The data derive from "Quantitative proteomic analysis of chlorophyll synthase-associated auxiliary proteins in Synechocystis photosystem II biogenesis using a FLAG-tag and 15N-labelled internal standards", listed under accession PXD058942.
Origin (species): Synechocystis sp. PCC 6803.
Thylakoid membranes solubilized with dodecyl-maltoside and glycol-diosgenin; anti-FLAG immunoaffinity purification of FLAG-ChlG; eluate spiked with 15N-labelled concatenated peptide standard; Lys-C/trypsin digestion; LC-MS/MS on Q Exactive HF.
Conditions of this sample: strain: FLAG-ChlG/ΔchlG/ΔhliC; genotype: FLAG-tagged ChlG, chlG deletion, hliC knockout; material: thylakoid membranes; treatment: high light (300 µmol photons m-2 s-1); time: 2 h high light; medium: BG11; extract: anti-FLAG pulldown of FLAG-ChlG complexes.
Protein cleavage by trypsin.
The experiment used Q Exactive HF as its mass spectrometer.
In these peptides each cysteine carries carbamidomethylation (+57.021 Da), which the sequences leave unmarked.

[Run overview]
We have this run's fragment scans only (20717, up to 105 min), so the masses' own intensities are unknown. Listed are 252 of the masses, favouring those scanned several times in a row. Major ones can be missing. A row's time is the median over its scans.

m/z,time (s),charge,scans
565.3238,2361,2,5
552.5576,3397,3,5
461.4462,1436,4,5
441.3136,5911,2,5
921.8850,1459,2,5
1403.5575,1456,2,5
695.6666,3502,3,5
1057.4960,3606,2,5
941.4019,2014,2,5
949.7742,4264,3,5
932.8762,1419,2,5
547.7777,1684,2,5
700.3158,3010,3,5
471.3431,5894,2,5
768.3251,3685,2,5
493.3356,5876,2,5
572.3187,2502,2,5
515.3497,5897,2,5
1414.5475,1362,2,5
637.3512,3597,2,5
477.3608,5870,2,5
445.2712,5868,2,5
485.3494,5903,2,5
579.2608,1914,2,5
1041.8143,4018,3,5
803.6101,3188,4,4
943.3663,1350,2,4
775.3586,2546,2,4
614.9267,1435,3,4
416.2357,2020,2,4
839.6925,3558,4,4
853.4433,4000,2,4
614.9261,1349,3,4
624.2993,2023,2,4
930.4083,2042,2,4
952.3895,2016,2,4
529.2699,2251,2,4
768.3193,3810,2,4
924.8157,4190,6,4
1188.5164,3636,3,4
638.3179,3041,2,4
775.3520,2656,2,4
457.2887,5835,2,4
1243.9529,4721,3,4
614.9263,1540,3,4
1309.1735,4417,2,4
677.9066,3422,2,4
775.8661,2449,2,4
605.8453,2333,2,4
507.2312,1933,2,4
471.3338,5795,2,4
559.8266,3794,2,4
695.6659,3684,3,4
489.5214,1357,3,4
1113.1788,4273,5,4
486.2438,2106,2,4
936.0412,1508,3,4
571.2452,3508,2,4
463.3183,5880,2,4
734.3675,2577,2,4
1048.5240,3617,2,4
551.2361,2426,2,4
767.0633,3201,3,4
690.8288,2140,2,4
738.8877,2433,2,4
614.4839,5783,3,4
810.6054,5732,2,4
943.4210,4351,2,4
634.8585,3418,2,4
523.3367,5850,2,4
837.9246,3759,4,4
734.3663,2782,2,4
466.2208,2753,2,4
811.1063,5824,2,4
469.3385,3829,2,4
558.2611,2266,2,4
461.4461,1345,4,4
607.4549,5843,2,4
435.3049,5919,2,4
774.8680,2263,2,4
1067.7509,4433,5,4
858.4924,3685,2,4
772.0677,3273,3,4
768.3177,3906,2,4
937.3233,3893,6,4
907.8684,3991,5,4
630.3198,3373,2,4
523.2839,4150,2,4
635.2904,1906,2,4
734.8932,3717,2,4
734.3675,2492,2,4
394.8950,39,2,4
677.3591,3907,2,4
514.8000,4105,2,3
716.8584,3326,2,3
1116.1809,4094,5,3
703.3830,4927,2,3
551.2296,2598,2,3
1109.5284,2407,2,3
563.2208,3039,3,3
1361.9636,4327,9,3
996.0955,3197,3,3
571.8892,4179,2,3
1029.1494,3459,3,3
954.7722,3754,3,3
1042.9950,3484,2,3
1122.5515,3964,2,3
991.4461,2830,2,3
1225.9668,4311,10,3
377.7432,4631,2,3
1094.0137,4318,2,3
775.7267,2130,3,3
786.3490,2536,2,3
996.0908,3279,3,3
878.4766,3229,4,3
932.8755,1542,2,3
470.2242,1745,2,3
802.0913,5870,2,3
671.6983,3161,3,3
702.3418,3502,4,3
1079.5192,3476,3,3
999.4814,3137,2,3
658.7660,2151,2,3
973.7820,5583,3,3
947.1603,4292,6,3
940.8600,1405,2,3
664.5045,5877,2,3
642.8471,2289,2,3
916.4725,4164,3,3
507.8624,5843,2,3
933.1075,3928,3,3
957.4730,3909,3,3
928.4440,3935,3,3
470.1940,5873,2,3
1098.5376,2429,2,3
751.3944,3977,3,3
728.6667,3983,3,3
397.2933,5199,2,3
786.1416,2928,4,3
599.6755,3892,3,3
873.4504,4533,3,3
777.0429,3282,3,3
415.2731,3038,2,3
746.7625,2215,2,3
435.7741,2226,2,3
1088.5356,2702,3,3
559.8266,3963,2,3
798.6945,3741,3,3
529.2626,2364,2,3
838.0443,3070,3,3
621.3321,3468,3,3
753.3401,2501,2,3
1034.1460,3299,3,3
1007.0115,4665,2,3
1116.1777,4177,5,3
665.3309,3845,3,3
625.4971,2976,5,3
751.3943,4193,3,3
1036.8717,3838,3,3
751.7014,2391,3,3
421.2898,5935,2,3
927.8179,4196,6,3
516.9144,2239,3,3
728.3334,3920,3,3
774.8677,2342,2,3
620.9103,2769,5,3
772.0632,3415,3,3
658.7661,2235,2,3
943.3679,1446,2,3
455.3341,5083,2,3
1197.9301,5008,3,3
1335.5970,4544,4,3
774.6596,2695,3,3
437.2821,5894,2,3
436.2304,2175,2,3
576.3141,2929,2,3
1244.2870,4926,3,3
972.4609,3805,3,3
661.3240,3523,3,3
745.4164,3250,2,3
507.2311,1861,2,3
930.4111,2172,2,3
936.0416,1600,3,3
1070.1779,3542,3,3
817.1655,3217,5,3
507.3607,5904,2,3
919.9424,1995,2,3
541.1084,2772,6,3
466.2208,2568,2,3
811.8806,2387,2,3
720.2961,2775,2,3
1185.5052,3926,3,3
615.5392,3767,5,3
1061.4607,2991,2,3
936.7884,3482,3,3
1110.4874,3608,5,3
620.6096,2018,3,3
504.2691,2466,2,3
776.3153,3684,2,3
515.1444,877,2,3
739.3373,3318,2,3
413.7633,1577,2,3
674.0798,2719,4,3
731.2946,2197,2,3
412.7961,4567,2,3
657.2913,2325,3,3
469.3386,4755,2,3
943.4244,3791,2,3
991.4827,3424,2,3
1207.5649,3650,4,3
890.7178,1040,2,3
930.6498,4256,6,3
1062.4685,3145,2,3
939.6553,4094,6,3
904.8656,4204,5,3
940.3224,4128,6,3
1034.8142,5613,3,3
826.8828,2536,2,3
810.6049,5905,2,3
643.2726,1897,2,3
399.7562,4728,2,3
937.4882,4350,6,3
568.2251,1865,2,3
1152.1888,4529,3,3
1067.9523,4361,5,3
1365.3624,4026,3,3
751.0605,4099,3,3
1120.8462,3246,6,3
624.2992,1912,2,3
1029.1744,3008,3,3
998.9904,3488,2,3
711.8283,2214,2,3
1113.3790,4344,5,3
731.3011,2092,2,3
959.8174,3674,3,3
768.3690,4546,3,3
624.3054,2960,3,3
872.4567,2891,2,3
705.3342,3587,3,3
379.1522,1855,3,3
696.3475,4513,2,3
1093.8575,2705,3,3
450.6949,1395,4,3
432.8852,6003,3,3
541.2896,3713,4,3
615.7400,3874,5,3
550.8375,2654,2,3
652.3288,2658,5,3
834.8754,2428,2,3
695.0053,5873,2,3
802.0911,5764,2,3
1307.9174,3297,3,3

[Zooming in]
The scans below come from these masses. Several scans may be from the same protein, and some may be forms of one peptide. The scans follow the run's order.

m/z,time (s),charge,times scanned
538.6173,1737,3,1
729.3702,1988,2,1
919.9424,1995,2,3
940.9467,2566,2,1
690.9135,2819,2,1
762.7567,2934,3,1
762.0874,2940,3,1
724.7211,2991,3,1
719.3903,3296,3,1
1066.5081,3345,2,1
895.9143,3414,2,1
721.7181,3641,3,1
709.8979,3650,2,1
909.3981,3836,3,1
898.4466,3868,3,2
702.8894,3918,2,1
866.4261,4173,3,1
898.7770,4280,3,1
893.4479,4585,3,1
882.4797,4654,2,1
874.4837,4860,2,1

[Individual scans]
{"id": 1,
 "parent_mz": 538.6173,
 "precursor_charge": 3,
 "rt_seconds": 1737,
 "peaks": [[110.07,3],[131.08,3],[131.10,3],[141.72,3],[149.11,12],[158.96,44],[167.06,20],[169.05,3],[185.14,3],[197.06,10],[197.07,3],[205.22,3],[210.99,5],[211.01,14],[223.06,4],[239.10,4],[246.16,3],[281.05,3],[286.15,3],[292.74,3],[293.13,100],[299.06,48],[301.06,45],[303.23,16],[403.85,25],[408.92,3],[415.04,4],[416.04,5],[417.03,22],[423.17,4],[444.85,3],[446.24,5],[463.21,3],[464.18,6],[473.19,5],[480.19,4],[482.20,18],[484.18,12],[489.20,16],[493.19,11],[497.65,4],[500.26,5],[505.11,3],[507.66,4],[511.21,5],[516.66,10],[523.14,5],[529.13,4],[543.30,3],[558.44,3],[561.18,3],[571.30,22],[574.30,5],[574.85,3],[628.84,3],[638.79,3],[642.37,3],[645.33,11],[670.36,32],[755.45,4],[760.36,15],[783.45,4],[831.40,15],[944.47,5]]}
Labelled peaks: 246.16 [y2]; 446.24 [y4]; 574.30 [y5]; 645.33 [y6]; 760.36 [y7]; 831.40 [y8]; 944.47 [y9]; 500.26 [b4]; 571.30 [b5]; 286.15 [b5(2+)]; 670.36 [b6]; 783.45 [b7]; 543.30 [a5]; 642.37 [a6]; 755.45 [a7]
Interpretation: RQSQAVIADAQAEAR, probability 99%
From: ATP synthase subunit b' (atpF2, P27183)

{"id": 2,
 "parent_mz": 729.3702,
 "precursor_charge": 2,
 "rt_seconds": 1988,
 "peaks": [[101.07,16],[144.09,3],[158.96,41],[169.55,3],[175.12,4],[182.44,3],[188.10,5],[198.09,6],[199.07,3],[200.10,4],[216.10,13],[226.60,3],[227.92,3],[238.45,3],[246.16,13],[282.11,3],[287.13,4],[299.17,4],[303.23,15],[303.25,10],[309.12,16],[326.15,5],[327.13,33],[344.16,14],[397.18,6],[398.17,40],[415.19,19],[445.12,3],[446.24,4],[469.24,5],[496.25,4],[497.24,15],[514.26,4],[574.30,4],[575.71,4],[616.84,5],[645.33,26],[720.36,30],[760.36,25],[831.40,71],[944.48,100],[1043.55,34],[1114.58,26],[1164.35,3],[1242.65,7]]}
Compared with scan 1, the neutral mass is about 156.10 Da lighter. Recurring here: that scan's y2, y4, y5, y6, y7, y8 and y9. Moved by the same mass: that scan's b4 to 344.16 (b3 here), b5 to 415.19 (b4 here), b6 to 514.26 (b5 here).
Labelled peaks: 175.12 [y1]; 246.16 [y2]; 446.24 [y4]; 574.30 [y5]; 645.33 [y6]; 760.36 [y7]; 831.40 [y8]; 944.48 [y9]; 1043.55 [y10]; 1114.58 [y11]; 1242.65 [y12]; 216.10 [b2]; 344.16 [b3]; 415.19 [b4]; 514.26 [b5]; 198.09 [b2-H2O]; 199.07 [b2-NH3]; 326.15 [b3-H2O]; 327.13 [b3-NH3]; 397.18 [b4-H2O]; 398.17 [b4-NH3]; 496.25 [b5-H2O]; 497.24 [b5-NH3]; 101.07 [a1]; 188.10 [a2]; 720.36 [prec-H2O(2+)]; 200.10 [int(QA)]; 287.13 [int(SQA)]; 299.17 [int(QAV)]
Interpretation: QSQAVIADAQAEAR, probability 99%
From: ATP synthase subunit b' (atpF2, P27183)

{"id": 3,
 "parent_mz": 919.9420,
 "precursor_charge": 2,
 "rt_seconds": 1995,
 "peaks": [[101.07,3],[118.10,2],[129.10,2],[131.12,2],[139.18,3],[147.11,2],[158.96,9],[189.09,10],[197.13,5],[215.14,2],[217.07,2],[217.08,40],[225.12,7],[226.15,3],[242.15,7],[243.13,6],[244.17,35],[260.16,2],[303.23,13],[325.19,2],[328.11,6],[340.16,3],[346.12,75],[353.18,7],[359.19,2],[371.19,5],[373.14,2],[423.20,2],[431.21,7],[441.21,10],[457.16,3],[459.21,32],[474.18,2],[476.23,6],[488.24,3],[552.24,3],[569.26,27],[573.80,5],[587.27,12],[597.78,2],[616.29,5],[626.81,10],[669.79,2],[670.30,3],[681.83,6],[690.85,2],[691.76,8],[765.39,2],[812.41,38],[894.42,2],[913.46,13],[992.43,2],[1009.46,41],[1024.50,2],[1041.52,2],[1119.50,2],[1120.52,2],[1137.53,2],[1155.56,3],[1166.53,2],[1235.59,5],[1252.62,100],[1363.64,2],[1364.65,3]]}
Labelled peaks: 147.11 [y1]; 244.17 [y2]; 359.19 [y3]; 488.24 [y4]; 616.29 [y5]; 812.41 [y7]; 913.46 [y8]; 1041.52 [y9]; 1155.56 [y10]; 1252.62 [y11]; 626.81 [y11(2+)]; 217.08 [b2]; 346.12 [b3]; 459.21 [b4]; 587.27 [b5]; 129.10 [y1-H2O]; 226.15 [y2-H2O]; 1024.50 [y9-NH3]; 1235.59 [y11-NH3]; 1363.64 [y12-NH3]; 681.83 [y12-H2O(2+)]; 328.11 [b3-H2O]; 569.26 [b5-H2O]; 1009.46 [b9-H2O]; 189.09 [a2]; 431.21 [a4]; 197.13 [int(PV)]; 215.14 [int(EL-CO)]; 225.12 [int(EL-H2O)]; 242.15 [int(LQ)]; 243.13 [int(EL)]; 325.19 [int(PVQ)]; 340.16 [int(QPN)]; 353.18 [int(ELQ-H2O)]; 371.19 [int(ELQ)]; 373.14 [int(QED)]; 441.21 [int(PNQT)]; 101.07 [immonium Q]; 1364.65 [y12-NH3+i]
Interpretation: SEELQPNQTPVQEDPK, probability 99%
From: High light-inducible protein HliD (hliD, P72932)

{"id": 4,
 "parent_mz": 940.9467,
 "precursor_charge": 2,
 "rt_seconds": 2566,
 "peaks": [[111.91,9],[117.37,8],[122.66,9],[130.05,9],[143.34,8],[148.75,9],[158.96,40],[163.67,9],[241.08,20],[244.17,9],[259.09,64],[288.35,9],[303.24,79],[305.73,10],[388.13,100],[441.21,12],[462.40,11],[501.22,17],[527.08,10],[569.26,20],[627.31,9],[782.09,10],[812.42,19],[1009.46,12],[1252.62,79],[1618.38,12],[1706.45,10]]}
Compared with scan 3, this peptide measures about 42.01 Da heavier. The peaks in common include that scan's y2, y7 and y11. Shifted by that mass: that scan's b2 to 259.09, b3 to 388.13, b4 to 501.22.
Labelled peaks: 244.17 [y2]; 812.42 [y7]; 1252.62 [y11]; 130.05 [b1]; 259.09 [b2]; 388.13 [b3]; 501.22 [b4]; 241.08 [b2-H2O]; 441.21 [int(PNQT)]; 569.26 [int(PVQED)]
Interpretation: [Acetyl]-SEELQPNQTPVQEDPK, probability 90%
From: High light-inducible protein HliD (hliD, P72932)

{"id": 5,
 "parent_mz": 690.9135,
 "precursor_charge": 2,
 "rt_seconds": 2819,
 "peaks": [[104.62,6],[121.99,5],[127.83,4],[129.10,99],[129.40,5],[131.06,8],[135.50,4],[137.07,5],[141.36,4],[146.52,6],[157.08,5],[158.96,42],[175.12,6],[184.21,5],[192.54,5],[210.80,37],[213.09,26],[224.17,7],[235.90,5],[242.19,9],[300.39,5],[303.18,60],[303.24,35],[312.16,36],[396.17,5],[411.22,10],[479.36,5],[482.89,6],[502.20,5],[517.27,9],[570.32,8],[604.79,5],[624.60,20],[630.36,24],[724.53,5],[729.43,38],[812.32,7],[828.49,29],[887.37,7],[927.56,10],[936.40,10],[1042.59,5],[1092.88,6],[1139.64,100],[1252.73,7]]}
Labelled peaks: 175.12 [y1]; 303.18 [y2]; 517.27 [y4]; 630.36 [y5]; 729.43 [y6]; 828.49 [y7]; 927.56 [y8]; 1042.59 [y9]; 1139.64 [y10]; 570.32 [y10(2+)]; 1252.73 [y11]; 242.19 [b2]; 224.17 [b2-H2O]; 213.09 [int(PD)]; 312.16 [int(PDV)]; 411.22 [int(PDVV)]
Interpretation: KLPDVVVIVDQR, probability 99%
From: Small ribosomal subunit protein uS2 (rpsB, P74071)

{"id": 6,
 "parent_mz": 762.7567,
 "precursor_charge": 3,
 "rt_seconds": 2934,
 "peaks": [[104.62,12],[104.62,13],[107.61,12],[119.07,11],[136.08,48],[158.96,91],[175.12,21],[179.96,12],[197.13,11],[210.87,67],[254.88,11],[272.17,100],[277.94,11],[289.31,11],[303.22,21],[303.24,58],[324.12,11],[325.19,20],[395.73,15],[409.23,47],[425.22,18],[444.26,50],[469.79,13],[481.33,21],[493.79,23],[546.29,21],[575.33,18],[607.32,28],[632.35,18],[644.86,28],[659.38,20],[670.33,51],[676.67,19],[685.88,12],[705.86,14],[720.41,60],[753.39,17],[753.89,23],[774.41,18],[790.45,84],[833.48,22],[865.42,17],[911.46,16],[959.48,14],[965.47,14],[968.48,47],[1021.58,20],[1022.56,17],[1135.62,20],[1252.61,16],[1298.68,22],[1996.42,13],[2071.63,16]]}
Labelled peaks: 175.12 [y1]; 607.32 [y5]; 720.41 [y6]; 1021.58 [y9]; 1135.62 [y10]; 1298.68 [y11]; 481.33 [b4]; 790.45 [b7]; 395.73 [b7(2+)]; 444.26 [b8(2+)]; 493.79 [b9(2+)]; 575.33 [b10(2+)]; 632.35 [b11(2+)]; 136.08 [immonium Y]
Interpretation: KRPVPPDPVYNSTLLSMTIR picked at isotope +2, probability 99%
From: Small ribosomal subunit protein uS7 (rpsG, P74229)

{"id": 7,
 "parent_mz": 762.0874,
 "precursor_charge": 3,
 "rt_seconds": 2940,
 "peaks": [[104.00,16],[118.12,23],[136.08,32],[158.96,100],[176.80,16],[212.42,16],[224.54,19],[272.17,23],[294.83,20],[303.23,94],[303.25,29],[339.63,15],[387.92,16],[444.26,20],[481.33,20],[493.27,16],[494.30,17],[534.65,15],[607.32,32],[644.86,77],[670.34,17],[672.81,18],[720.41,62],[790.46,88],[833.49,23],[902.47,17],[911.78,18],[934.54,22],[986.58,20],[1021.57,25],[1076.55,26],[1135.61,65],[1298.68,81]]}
Labelled peaks: 607.32 [y5]; 720.41 [y6]; 833.49 [y7]; 934.54 [y8]; 1021.57 [y9]; 1135.61 [y10]; 1298.68 [y11]; 902.47 [y16(2+)]; 481.33 [b4]; 790.46 [b7]; 444.26 [b8(2+)]; 986.58 [b9]; 136.08 [immonium Y]
Interpretation: KRPVPPDPVYNSTLLSMTIR, probability 99%
From: Small ribosomal subunit protein uS7 (rpsG, P74229)

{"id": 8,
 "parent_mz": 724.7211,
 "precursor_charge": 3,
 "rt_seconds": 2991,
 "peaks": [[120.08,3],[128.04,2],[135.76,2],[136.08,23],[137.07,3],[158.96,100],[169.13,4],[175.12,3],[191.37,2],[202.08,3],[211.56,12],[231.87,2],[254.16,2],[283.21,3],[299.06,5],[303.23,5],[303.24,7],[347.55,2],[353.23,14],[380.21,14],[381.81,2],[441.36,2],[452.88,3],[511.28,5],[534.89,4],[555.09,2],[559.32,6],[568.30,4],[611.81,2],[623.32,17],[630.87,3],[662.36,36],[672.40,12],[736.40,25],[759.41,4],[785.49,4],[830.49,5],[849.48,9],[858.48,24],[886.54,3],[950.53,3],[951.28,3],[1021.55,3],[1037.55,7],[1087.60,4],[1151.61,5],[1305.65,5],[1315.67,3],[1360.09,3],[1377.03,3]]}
Labelled peaks: 175.12 [y1]; 623.32 [y5]; 736.40 [y6]; 849.48 [y7]; 950.53 [y8]; 1151.61 [y10]; 254.16 [b2]; 353.23 [b3]; 662.36 [b6]; 759.41 [b7]; 380.21 [b7(2+)]; 858.48 [b8]; 1021.55 [b9]; 511.28 [b9(2+)]; 568.30 [b10(2+)]; 611.81 [b11(2+)]; 559.32 [y5-CH4SO]; 672.40 [y6-CH4SO]; 785.49 [y7-CH4SO]; 886.54 [y8-CH4SO]; 1087.60 [y10-CH4SO]; 1305.65 [b12-H2O]; 830.49 [a8]; 202.08 [int(NS)]; 136.08 [immonium Y]
Interpretation: RPVPPDPVYNSTLLSM[Oxidation]TIR, probability 99%
From: Small ribosomal subunit protein uS7 (rpsG, P74229)

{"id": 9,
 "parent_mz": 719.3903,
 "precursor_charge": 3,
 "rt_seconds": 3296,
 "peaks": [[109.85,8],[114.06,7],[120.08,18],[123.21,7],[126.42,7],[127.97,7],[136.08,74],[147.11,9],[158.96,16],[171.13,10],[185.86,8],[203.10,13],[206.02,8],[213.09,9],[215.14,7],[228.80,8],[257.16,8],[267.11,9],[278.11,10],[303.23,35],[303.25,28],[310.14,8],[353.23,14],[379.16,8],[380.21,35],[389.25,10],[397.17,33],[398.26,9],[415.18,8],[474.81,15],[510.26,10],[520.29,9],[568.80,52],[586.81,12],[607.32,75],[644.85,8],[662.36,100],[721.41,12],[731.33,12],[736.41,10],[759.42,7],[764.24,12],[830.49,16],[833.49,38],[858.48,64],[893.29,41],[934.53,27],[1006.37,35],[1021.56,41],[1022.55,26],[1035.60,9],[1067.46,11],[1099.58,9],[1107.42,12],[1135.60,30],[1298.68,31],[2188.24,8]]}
Against scan 8, the neutral mass is about 15.99 Da lighter. Shared peaks include that scan's b3, b6, b7, b7(2+) and b8. Shifted by that mass: scan 8's y5 to 607.32, y7 to 833.49, y8 to 934.53.
Labelled peaks: 389.25 [y3]; 520.29 [y4]; 607.32 [y5]; 833.49 [y7]; 934.53 [y8]; 1298.68 [y11]; 353.23 [b3]; 662.36 [b6]; 759.42 [b7]; 380.21 [b7(2+)]; 858.48 [b8]; 1135.60 [b10]; 830.49 [a8]; 213.09 [int(PD)]; 215.14 [int(TL)]; 278.11 [int(YN)]; 310.14 [int(PPD)]; 136.08 [immonium Y]
Interpretation: RPVPPDPVYNSTLLSMTIR, probability 99%
From: Small ribosomal subunit protein uS7 (rpsG, P74229)

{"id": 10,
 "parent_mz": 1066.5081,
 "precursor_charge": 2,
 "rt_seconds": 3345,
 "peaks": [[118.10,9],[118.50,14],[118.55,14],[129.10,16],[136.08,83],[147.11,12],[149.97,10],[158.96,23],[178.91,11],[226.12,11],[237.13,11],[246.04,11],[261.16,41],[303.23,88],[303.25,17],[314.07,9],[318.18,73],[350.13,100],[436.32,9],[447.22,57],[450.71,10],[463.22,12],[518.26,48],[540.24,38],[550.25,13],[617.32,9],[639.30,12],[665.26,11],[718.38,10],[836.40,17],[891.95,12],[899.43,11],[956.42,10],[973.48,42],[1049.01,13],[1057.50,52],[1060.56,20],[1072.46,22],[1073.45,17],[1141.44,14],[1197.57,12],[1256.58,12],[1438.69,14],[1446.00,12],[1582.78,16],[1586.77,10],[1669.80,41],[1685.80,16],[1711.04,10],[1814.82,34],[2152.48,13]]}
Labelled peaks: 147.11 [y1]; 261.16 [y2]; 318.18 [y3]; 447.22 [y4]; 518.26 [y5]; 617.32 [y6]; 718.38 [y7]; 1060.56 [y11]; 1197.57 [y12]; 1582.78 [y16]; 1669.80 [y17]; 891.95 [y18(2+)]; 973.48 [y19(2+)]; 350.13 [b3]; 463.22 [b4]; 550.25 [b5]; 1072.46 [b10]; 1256.58 [b12]; 1685.80 [b17]; 1814.82 [b18]; 129.10 [y1-H2O]; 1057.50 [prec-H2O(2+)]; 136.08 [immonium Y]
Interpretation: GEYLSGSQLDALSATVAEGNK and a sodium ion in place of a proton (+21.982 Da), position not fixed by the fragments, probability 90%
From: C-phycocyanin beta subunit (cpcB, Q54714)

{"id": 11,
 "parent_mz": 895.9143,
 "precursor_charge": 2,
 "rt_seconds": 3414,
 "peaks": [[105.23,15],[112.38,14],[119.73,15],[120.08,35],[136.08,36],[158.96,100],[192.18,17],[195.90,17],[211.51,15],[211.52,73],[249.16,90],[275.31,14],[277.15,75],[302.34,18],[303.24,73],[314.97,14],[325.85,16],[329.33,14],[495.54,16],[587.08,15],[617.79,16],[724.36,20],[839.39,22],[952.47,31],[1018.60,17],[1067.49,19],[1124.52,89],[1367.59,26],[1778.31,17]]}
Labelled peaks: 724.36 [y6]; 839.39 [y7]; 952.47 [y8]; 1067.49 [y9]; 1124.52 [y10]; 1367.59 [y12]; 277.15 [b2]; 249.16 [a2]; 120.08 [immonium F]; 136.08 [immonium Y]
Interpretation: LYFDQGDLDSYEVAR, probability 99%
From: Slr0151 protein (slr0151, P74450)

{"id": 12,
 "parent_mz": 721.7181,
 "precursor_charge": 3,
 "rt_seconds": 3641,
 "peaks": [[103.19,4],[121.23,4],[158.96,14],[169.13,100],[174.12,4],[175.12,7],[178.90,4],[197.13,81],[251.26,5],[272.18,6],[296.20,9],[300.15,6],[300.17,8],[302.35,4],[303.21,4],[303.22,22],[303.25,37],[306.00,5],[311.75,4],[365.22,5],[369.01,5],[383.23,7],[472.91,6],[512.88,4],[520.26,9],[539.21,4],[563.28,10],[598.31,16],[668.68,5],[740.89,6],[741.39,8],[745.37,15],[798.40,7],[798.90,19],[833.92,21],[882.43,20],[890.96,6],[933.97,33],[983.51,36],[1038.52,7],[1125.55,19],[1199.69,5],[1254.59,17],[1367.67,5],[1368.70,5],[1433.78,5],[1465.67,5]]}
Labelled peaks: 175.12 [y1]; 598.31 [y5]; 745.37 [y6]; 882.43 [y7]; 1038.52 [y9]; 1125.55 [y10]; 563.28 [y10(2+)]; 1254.59 [y11]; 1367.67 [y12]; 740.89 [y13(2+)]; 798.40 [y14(2+)]; 833.92 [y15(2+)]; 933.97 [y17(2+)]; 983.51 [y18(2+)]; 197.13 [b2]; 296.20 [b3]; 383.23 [b4]; 365.22 [b4-H2O]; 169.13 [a2]; 300.15 [int(LAD)]; 741.39 [y13(2+)+i]; 798.90 [y14(2+)+i]
Interpretation: PVVSLADLLESGVHFGHQTR picked at isotope +1, probability 99%
From: Small ribosomal subunit protein uS2 (rpsB, P74071)

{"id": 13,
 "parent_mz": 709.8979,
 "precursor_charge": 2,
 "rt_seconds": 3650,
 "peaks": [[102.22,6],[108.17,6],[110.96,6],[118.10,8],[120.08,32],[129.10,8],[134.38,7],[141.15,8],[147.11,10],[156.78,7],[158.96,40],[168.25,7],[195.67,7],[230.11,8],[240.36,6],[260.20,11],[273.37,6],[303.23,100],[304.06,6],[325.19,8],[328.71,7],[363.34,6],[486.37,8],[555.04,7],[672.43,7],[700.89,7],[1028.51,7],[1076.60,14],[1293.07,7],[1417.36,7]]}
Labelled peaks: 147.11 [y1]; 260.20 [y2]; 486.37 [y4]; 672.43 [y6]; 1076.60 [y9]; 230.11 [b2]; 129.10 [y1-H2O]; 325.19 [b3-H2O]; 1028.51 [b9-H2O]; 700.89 [prec-H2O(2+)]; 120.08 [immonium F]
Interpretation: QTLFEQADIILK, probability 99%
From: NAD(P) transhydrogenase subunit alpha (pntA, P73496)

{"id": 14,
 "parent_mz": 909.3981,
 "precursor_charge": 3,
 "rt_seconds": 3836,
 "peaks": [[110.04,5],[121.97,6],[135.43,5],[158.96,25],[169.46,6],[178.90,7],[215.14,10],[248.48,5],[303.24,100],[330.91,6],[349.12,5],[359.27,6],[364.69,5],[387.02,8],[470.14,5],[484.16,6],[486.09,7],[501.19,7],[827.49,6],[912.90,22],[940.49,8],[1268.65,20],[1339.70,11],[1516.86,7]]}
Labelled peaks: no ion series assigned
Interpretation: unidentified

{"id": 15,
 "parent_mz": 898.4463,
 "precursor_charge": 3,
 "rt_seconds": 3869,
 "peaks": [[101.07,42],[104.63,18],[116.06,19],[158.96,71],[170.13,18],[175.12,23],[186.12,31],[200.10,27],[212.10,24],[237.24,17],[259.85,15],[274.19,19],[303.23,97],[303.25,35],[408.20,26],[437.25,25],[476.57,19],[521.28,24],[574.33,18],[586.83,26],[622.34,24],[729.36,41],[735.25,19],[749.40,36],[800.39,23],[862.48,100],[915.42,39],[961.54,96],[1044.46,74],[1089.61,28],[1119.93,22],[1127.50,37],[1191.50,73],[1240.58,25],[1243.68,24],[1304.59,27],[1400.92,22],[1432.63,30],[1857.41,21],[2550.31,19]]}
Labelled peaks: 175.12 [y1]; 274.19 [y2]; 437.25 [y3]; 729.36 [y5]; 800.39 [y6]; 915.42 [y7]; 1044.46 [y8]; 1191.50 [y9]; 1304.59 [y10]; 1432.63 [y11]; 408.20 [b4]; 521.28 [b5]; 749.40 [b7]; 862.48 [b8]; 961.54 [b9]; 1089.61 [b10]; 1127.50 [y9-CH4SO]; 1240.58 [y10-CH4SO]; 586.83 [b11-H2O(2+)]; 1243.68 [b12-H2O]; 622.34 [b12-H2O(2+)]; 200.10 [int(AQ)]; 101.07 [immonium Q]
Interpretation: NGVHIIDLVQTAQLM[Oxidation]EDAYEYVR, probability 99%
From: Small ribosomal subunit protein uS2 (rpsB, P74071)

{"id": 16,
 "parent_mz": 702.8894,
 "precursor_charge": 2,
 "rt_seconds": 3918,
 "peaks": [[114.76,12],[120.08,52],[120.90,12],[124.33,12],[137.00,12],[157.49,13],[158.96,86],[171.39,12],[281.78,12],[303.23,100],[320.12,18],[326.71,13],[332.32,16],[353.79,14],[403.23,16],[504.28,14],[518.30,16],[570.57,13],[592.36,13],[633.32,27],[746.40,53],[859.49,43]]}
Labelled peaks: 403.23 [y5]; 504.28 [y6]; 633.32 [y7]; 746.40 [y8]; 859.49 [y9]; 320.12 [int(GFD)]; 120.08 [immonium F]
Interpretation: LGFDLLLETGAGAK, probability 90%
From: NAD(P) transhydrogenase subunit alpha (pntA, P73496)

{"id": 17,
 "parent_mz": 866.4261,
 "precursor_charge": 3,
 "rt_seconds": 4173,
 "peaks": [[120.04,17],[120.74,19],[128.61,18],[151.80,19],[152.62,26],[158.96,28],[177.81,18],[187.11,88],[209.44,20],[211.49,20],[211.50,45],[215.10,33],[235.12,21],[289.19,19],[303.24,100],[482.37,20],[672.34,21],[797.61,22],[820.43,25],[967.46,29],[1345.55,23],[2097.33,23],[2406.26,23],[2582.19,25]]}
Labelled peaks: 289.19 [y3]; 820.43 [y8]; 967.46 [y9]; 215.10 [b2]; 187.11 [a2]
Interpretation: DVTAFVPHTYDATVLM[Oxidation]M[Oxidation]LAAEAAK, probability 60%
From: Periplasmic binding protein of ABC transporter for natural amino acids (natB, Q55387), if the peptide is right

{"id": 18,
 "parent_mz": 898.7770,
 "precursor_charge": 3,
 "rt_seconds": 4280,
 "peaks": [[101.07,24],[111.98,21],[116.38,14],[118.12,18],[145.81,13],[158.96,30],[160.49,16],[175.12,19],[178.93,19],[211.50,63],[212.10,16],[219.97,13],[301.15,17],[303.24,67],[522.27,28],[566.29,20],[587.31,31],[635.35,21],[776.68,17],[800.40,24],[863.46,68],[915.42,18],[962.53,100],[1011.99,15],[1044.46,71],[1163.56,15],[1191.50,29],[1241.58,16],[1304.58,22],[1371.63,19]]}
Against scan 15, this peptide measures about 0.99 Da heavier. Shared peaks include scan 15's y1, y6, y7, y8, y9 and y10. Shifted by that mass: that scan's b5 to 522.27, b8 to 863.46, b9 to 962.53.
Labelled peaks: 175.12 [y1]; 566.29 [y4]; 800.40 [y6]; 915.42 [y7]; 1044.46 [y8]; 1191.50 [y9]; 1304.58 [y10]; 522.27 [b5]; 635.35 [b6]; 863.46 [b8]; 962.53 [b9]; 587.31 [b11-H2O(2+)]; 301.15 [int(QTA)]; 101.07 [immonium Q]
Interpretation: N[Deamidated]GVHIIDLVQTAQLM[Oxidation]EDAYEYVR, probability 90%
From: Small ribosomal subunit protein uS2 (rpsB, P74071)

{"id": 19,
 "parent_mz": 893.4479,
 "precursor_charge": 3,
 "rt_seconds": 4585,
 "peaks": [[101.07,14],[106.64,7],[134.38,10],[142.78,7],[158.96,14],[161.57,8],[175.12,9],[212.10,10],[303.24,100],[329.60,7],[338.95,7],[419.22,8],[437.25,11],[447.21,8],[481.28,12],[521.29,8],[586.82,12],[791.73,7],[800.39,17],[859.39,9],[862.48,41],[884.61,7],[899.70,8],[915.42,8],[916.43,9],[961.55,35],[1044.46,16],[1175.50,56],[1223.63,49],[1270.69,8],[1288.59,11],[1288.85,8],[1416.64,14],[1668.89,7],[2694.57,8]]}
Labelled peaks: 175.12 [y1]; 437.25 [y3]; 800.39 [y6]; 915.42 [y7]; 1044.46 [y8]; 1175.50 [y9]; 1288.59 [y10]; 1416.64 [y11]; 521.29 [b5]; 862.48 [b8]; 961.55 [b9]; 481.28 [b9(2+)]; 586.82 [b11-H2O(2+)]; 101.07 [immonium Q]; 916.43 [y7+i]
Interpretation: NGVHIIDLVQTAQLMEDAYEYVR picked at isotope +1, probability 99%
From: Small ribosomal subunit protein uS2 (rpsB, P74071)

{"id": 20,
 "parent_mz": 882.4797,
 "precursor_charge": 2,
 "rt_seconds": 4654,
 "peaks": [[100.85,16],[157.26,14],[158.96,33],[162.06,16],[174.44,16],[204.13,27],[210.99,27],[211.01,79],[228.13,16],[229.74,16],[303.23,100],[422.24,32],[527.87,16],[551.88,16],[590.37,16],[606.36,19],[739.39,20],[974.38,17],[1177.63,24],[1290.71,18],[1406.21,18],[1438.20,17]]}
Labelled peaks: 204.13 [y2]; 422.24 [y4]; 606.36 [y6]; 1177.63 [y11]; 1290.71 [y12]; 228.13 [b3]
Interpretation: VAGVM[Oxidation]IACNILAIAFGK, probability 90%
From: Photosystem I reaction center subunit PsaK 1 (psaK1, P72712)

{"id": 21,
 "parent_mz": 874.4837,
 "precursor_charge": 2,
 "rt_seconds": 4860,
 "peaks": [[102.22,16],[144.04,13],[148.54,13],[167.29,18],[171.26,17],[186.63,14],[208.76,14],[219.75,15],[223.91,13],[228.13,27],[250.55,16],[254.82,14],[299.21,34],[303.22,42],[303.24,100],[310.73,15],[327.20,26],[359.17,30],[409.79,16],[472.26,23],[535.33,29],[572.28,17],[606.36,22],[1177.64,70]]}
Compared with scan 20, this peptide measures about 15.99 Da lighter. Recurring here: that scan's b3, y6 and y11.
Labelled peaks: 535.33 [y5]; 606.36 [y6]; 1177.64 [y11]; 228.13 [b3]; 327.20 [b4]; 299.21 [a4]; 359.17 [int(AGVM)]
Interpretation: VAGVMIACNILAIAFGK, probability 90%
From: Photosystem I reaction center subunit PsaK 1 (psaK1, P72712)

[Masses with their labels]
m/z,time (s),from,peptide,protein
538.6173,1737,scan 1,RQSQAVIADAQAEAR,atpF2
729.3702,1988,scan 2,QSQAVIADAQAEAR,atpF2
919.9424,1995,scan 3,SEELQPNQTPVQEDPK,hliD
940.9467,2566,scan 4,[Acetyl]-SEELQPNQTPVQEDPK,hliD
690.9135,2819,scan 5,KLPDVVVIVDQR,rpsB
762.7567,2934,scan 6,KRPVPPDPVYNSTLLSMTIR picked at isotope +2,rpsG
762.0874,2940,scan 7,KRPVPPDPVYNSTLLSMTIR,rpsG
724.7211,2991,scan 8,RPVPPDPVYNSTLLSM[Oxidation]TIR,rpsG
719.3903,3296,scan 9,RPVPPDPVYNSTLLSMTIR,rpsG
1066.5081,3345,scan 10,"GEYLSGSQLDALSATVAEGNK plus a sodium ion in place of a proton (+21.982 Da), site not determined",cpcB
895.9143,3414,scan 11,LYFDQGDLDSYEVAR,Slr0151 protein (P74450)
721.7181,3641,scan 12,PVVSLADLLESGVHFGHQTR picked at isotope +1,rpsB
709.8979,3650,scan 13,QTLFEQADIILK,pntA
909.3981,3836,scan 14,unknown,-
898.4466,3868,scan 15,NGVHIIDLVQTAQLM[Oxidation]EDAYEYVR,rpsB
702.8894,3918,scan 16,LGFDLLLETGAGAK,pntA
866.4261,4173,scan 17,DVTAFVPHTYDATVLM[Oxidation]M[Oxidation]LAAEAAK (uncertain),"natB, if the peptide is right"
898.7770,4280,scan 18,N[Deamidated]GVHIIDLVQTAQLM[Oxidation]EDAYEYVR,rpsB
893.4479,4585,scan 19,NGVHIIDLVQTAQLMEDAYEYVR picked at isotope +1,rpsB
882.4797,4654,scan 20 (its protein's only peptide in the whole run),VAGVM[Oxidation]IACNILAIAFGK,psaK1 (rests on one peptide)
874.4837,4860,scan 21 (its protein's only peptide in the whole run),VAGVMIACNILAIAFGK,psaK1 (rests on one peptide)

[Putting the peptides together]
- Scans 1 and 2: 2 peptides of ATP synthase subunit b' (atpF2, P27183). These scans cover residues 71-85 of its 143 residues.
- Scans 5, 12, 15, 18 and 19: 3 peptides of Small ribosomal subunit protein uS2 (rpsB, P74071). These scans cover residues 2-21, 36-58 and 156-167 of its 269 residues.
- Scans 6, 7, 8 and 9: 2 peptides of Small ribosomal subunit protein uS7 (rpsG, P74229). These scans cover residues 9-28 of its 156 residues.
- Scans 13 and 16: 2 peptides of NAD(P) transhydrogenase subunit alpha (pntA, P73496). These scans cover residues 48-61 and 81-92 of its 530 residues.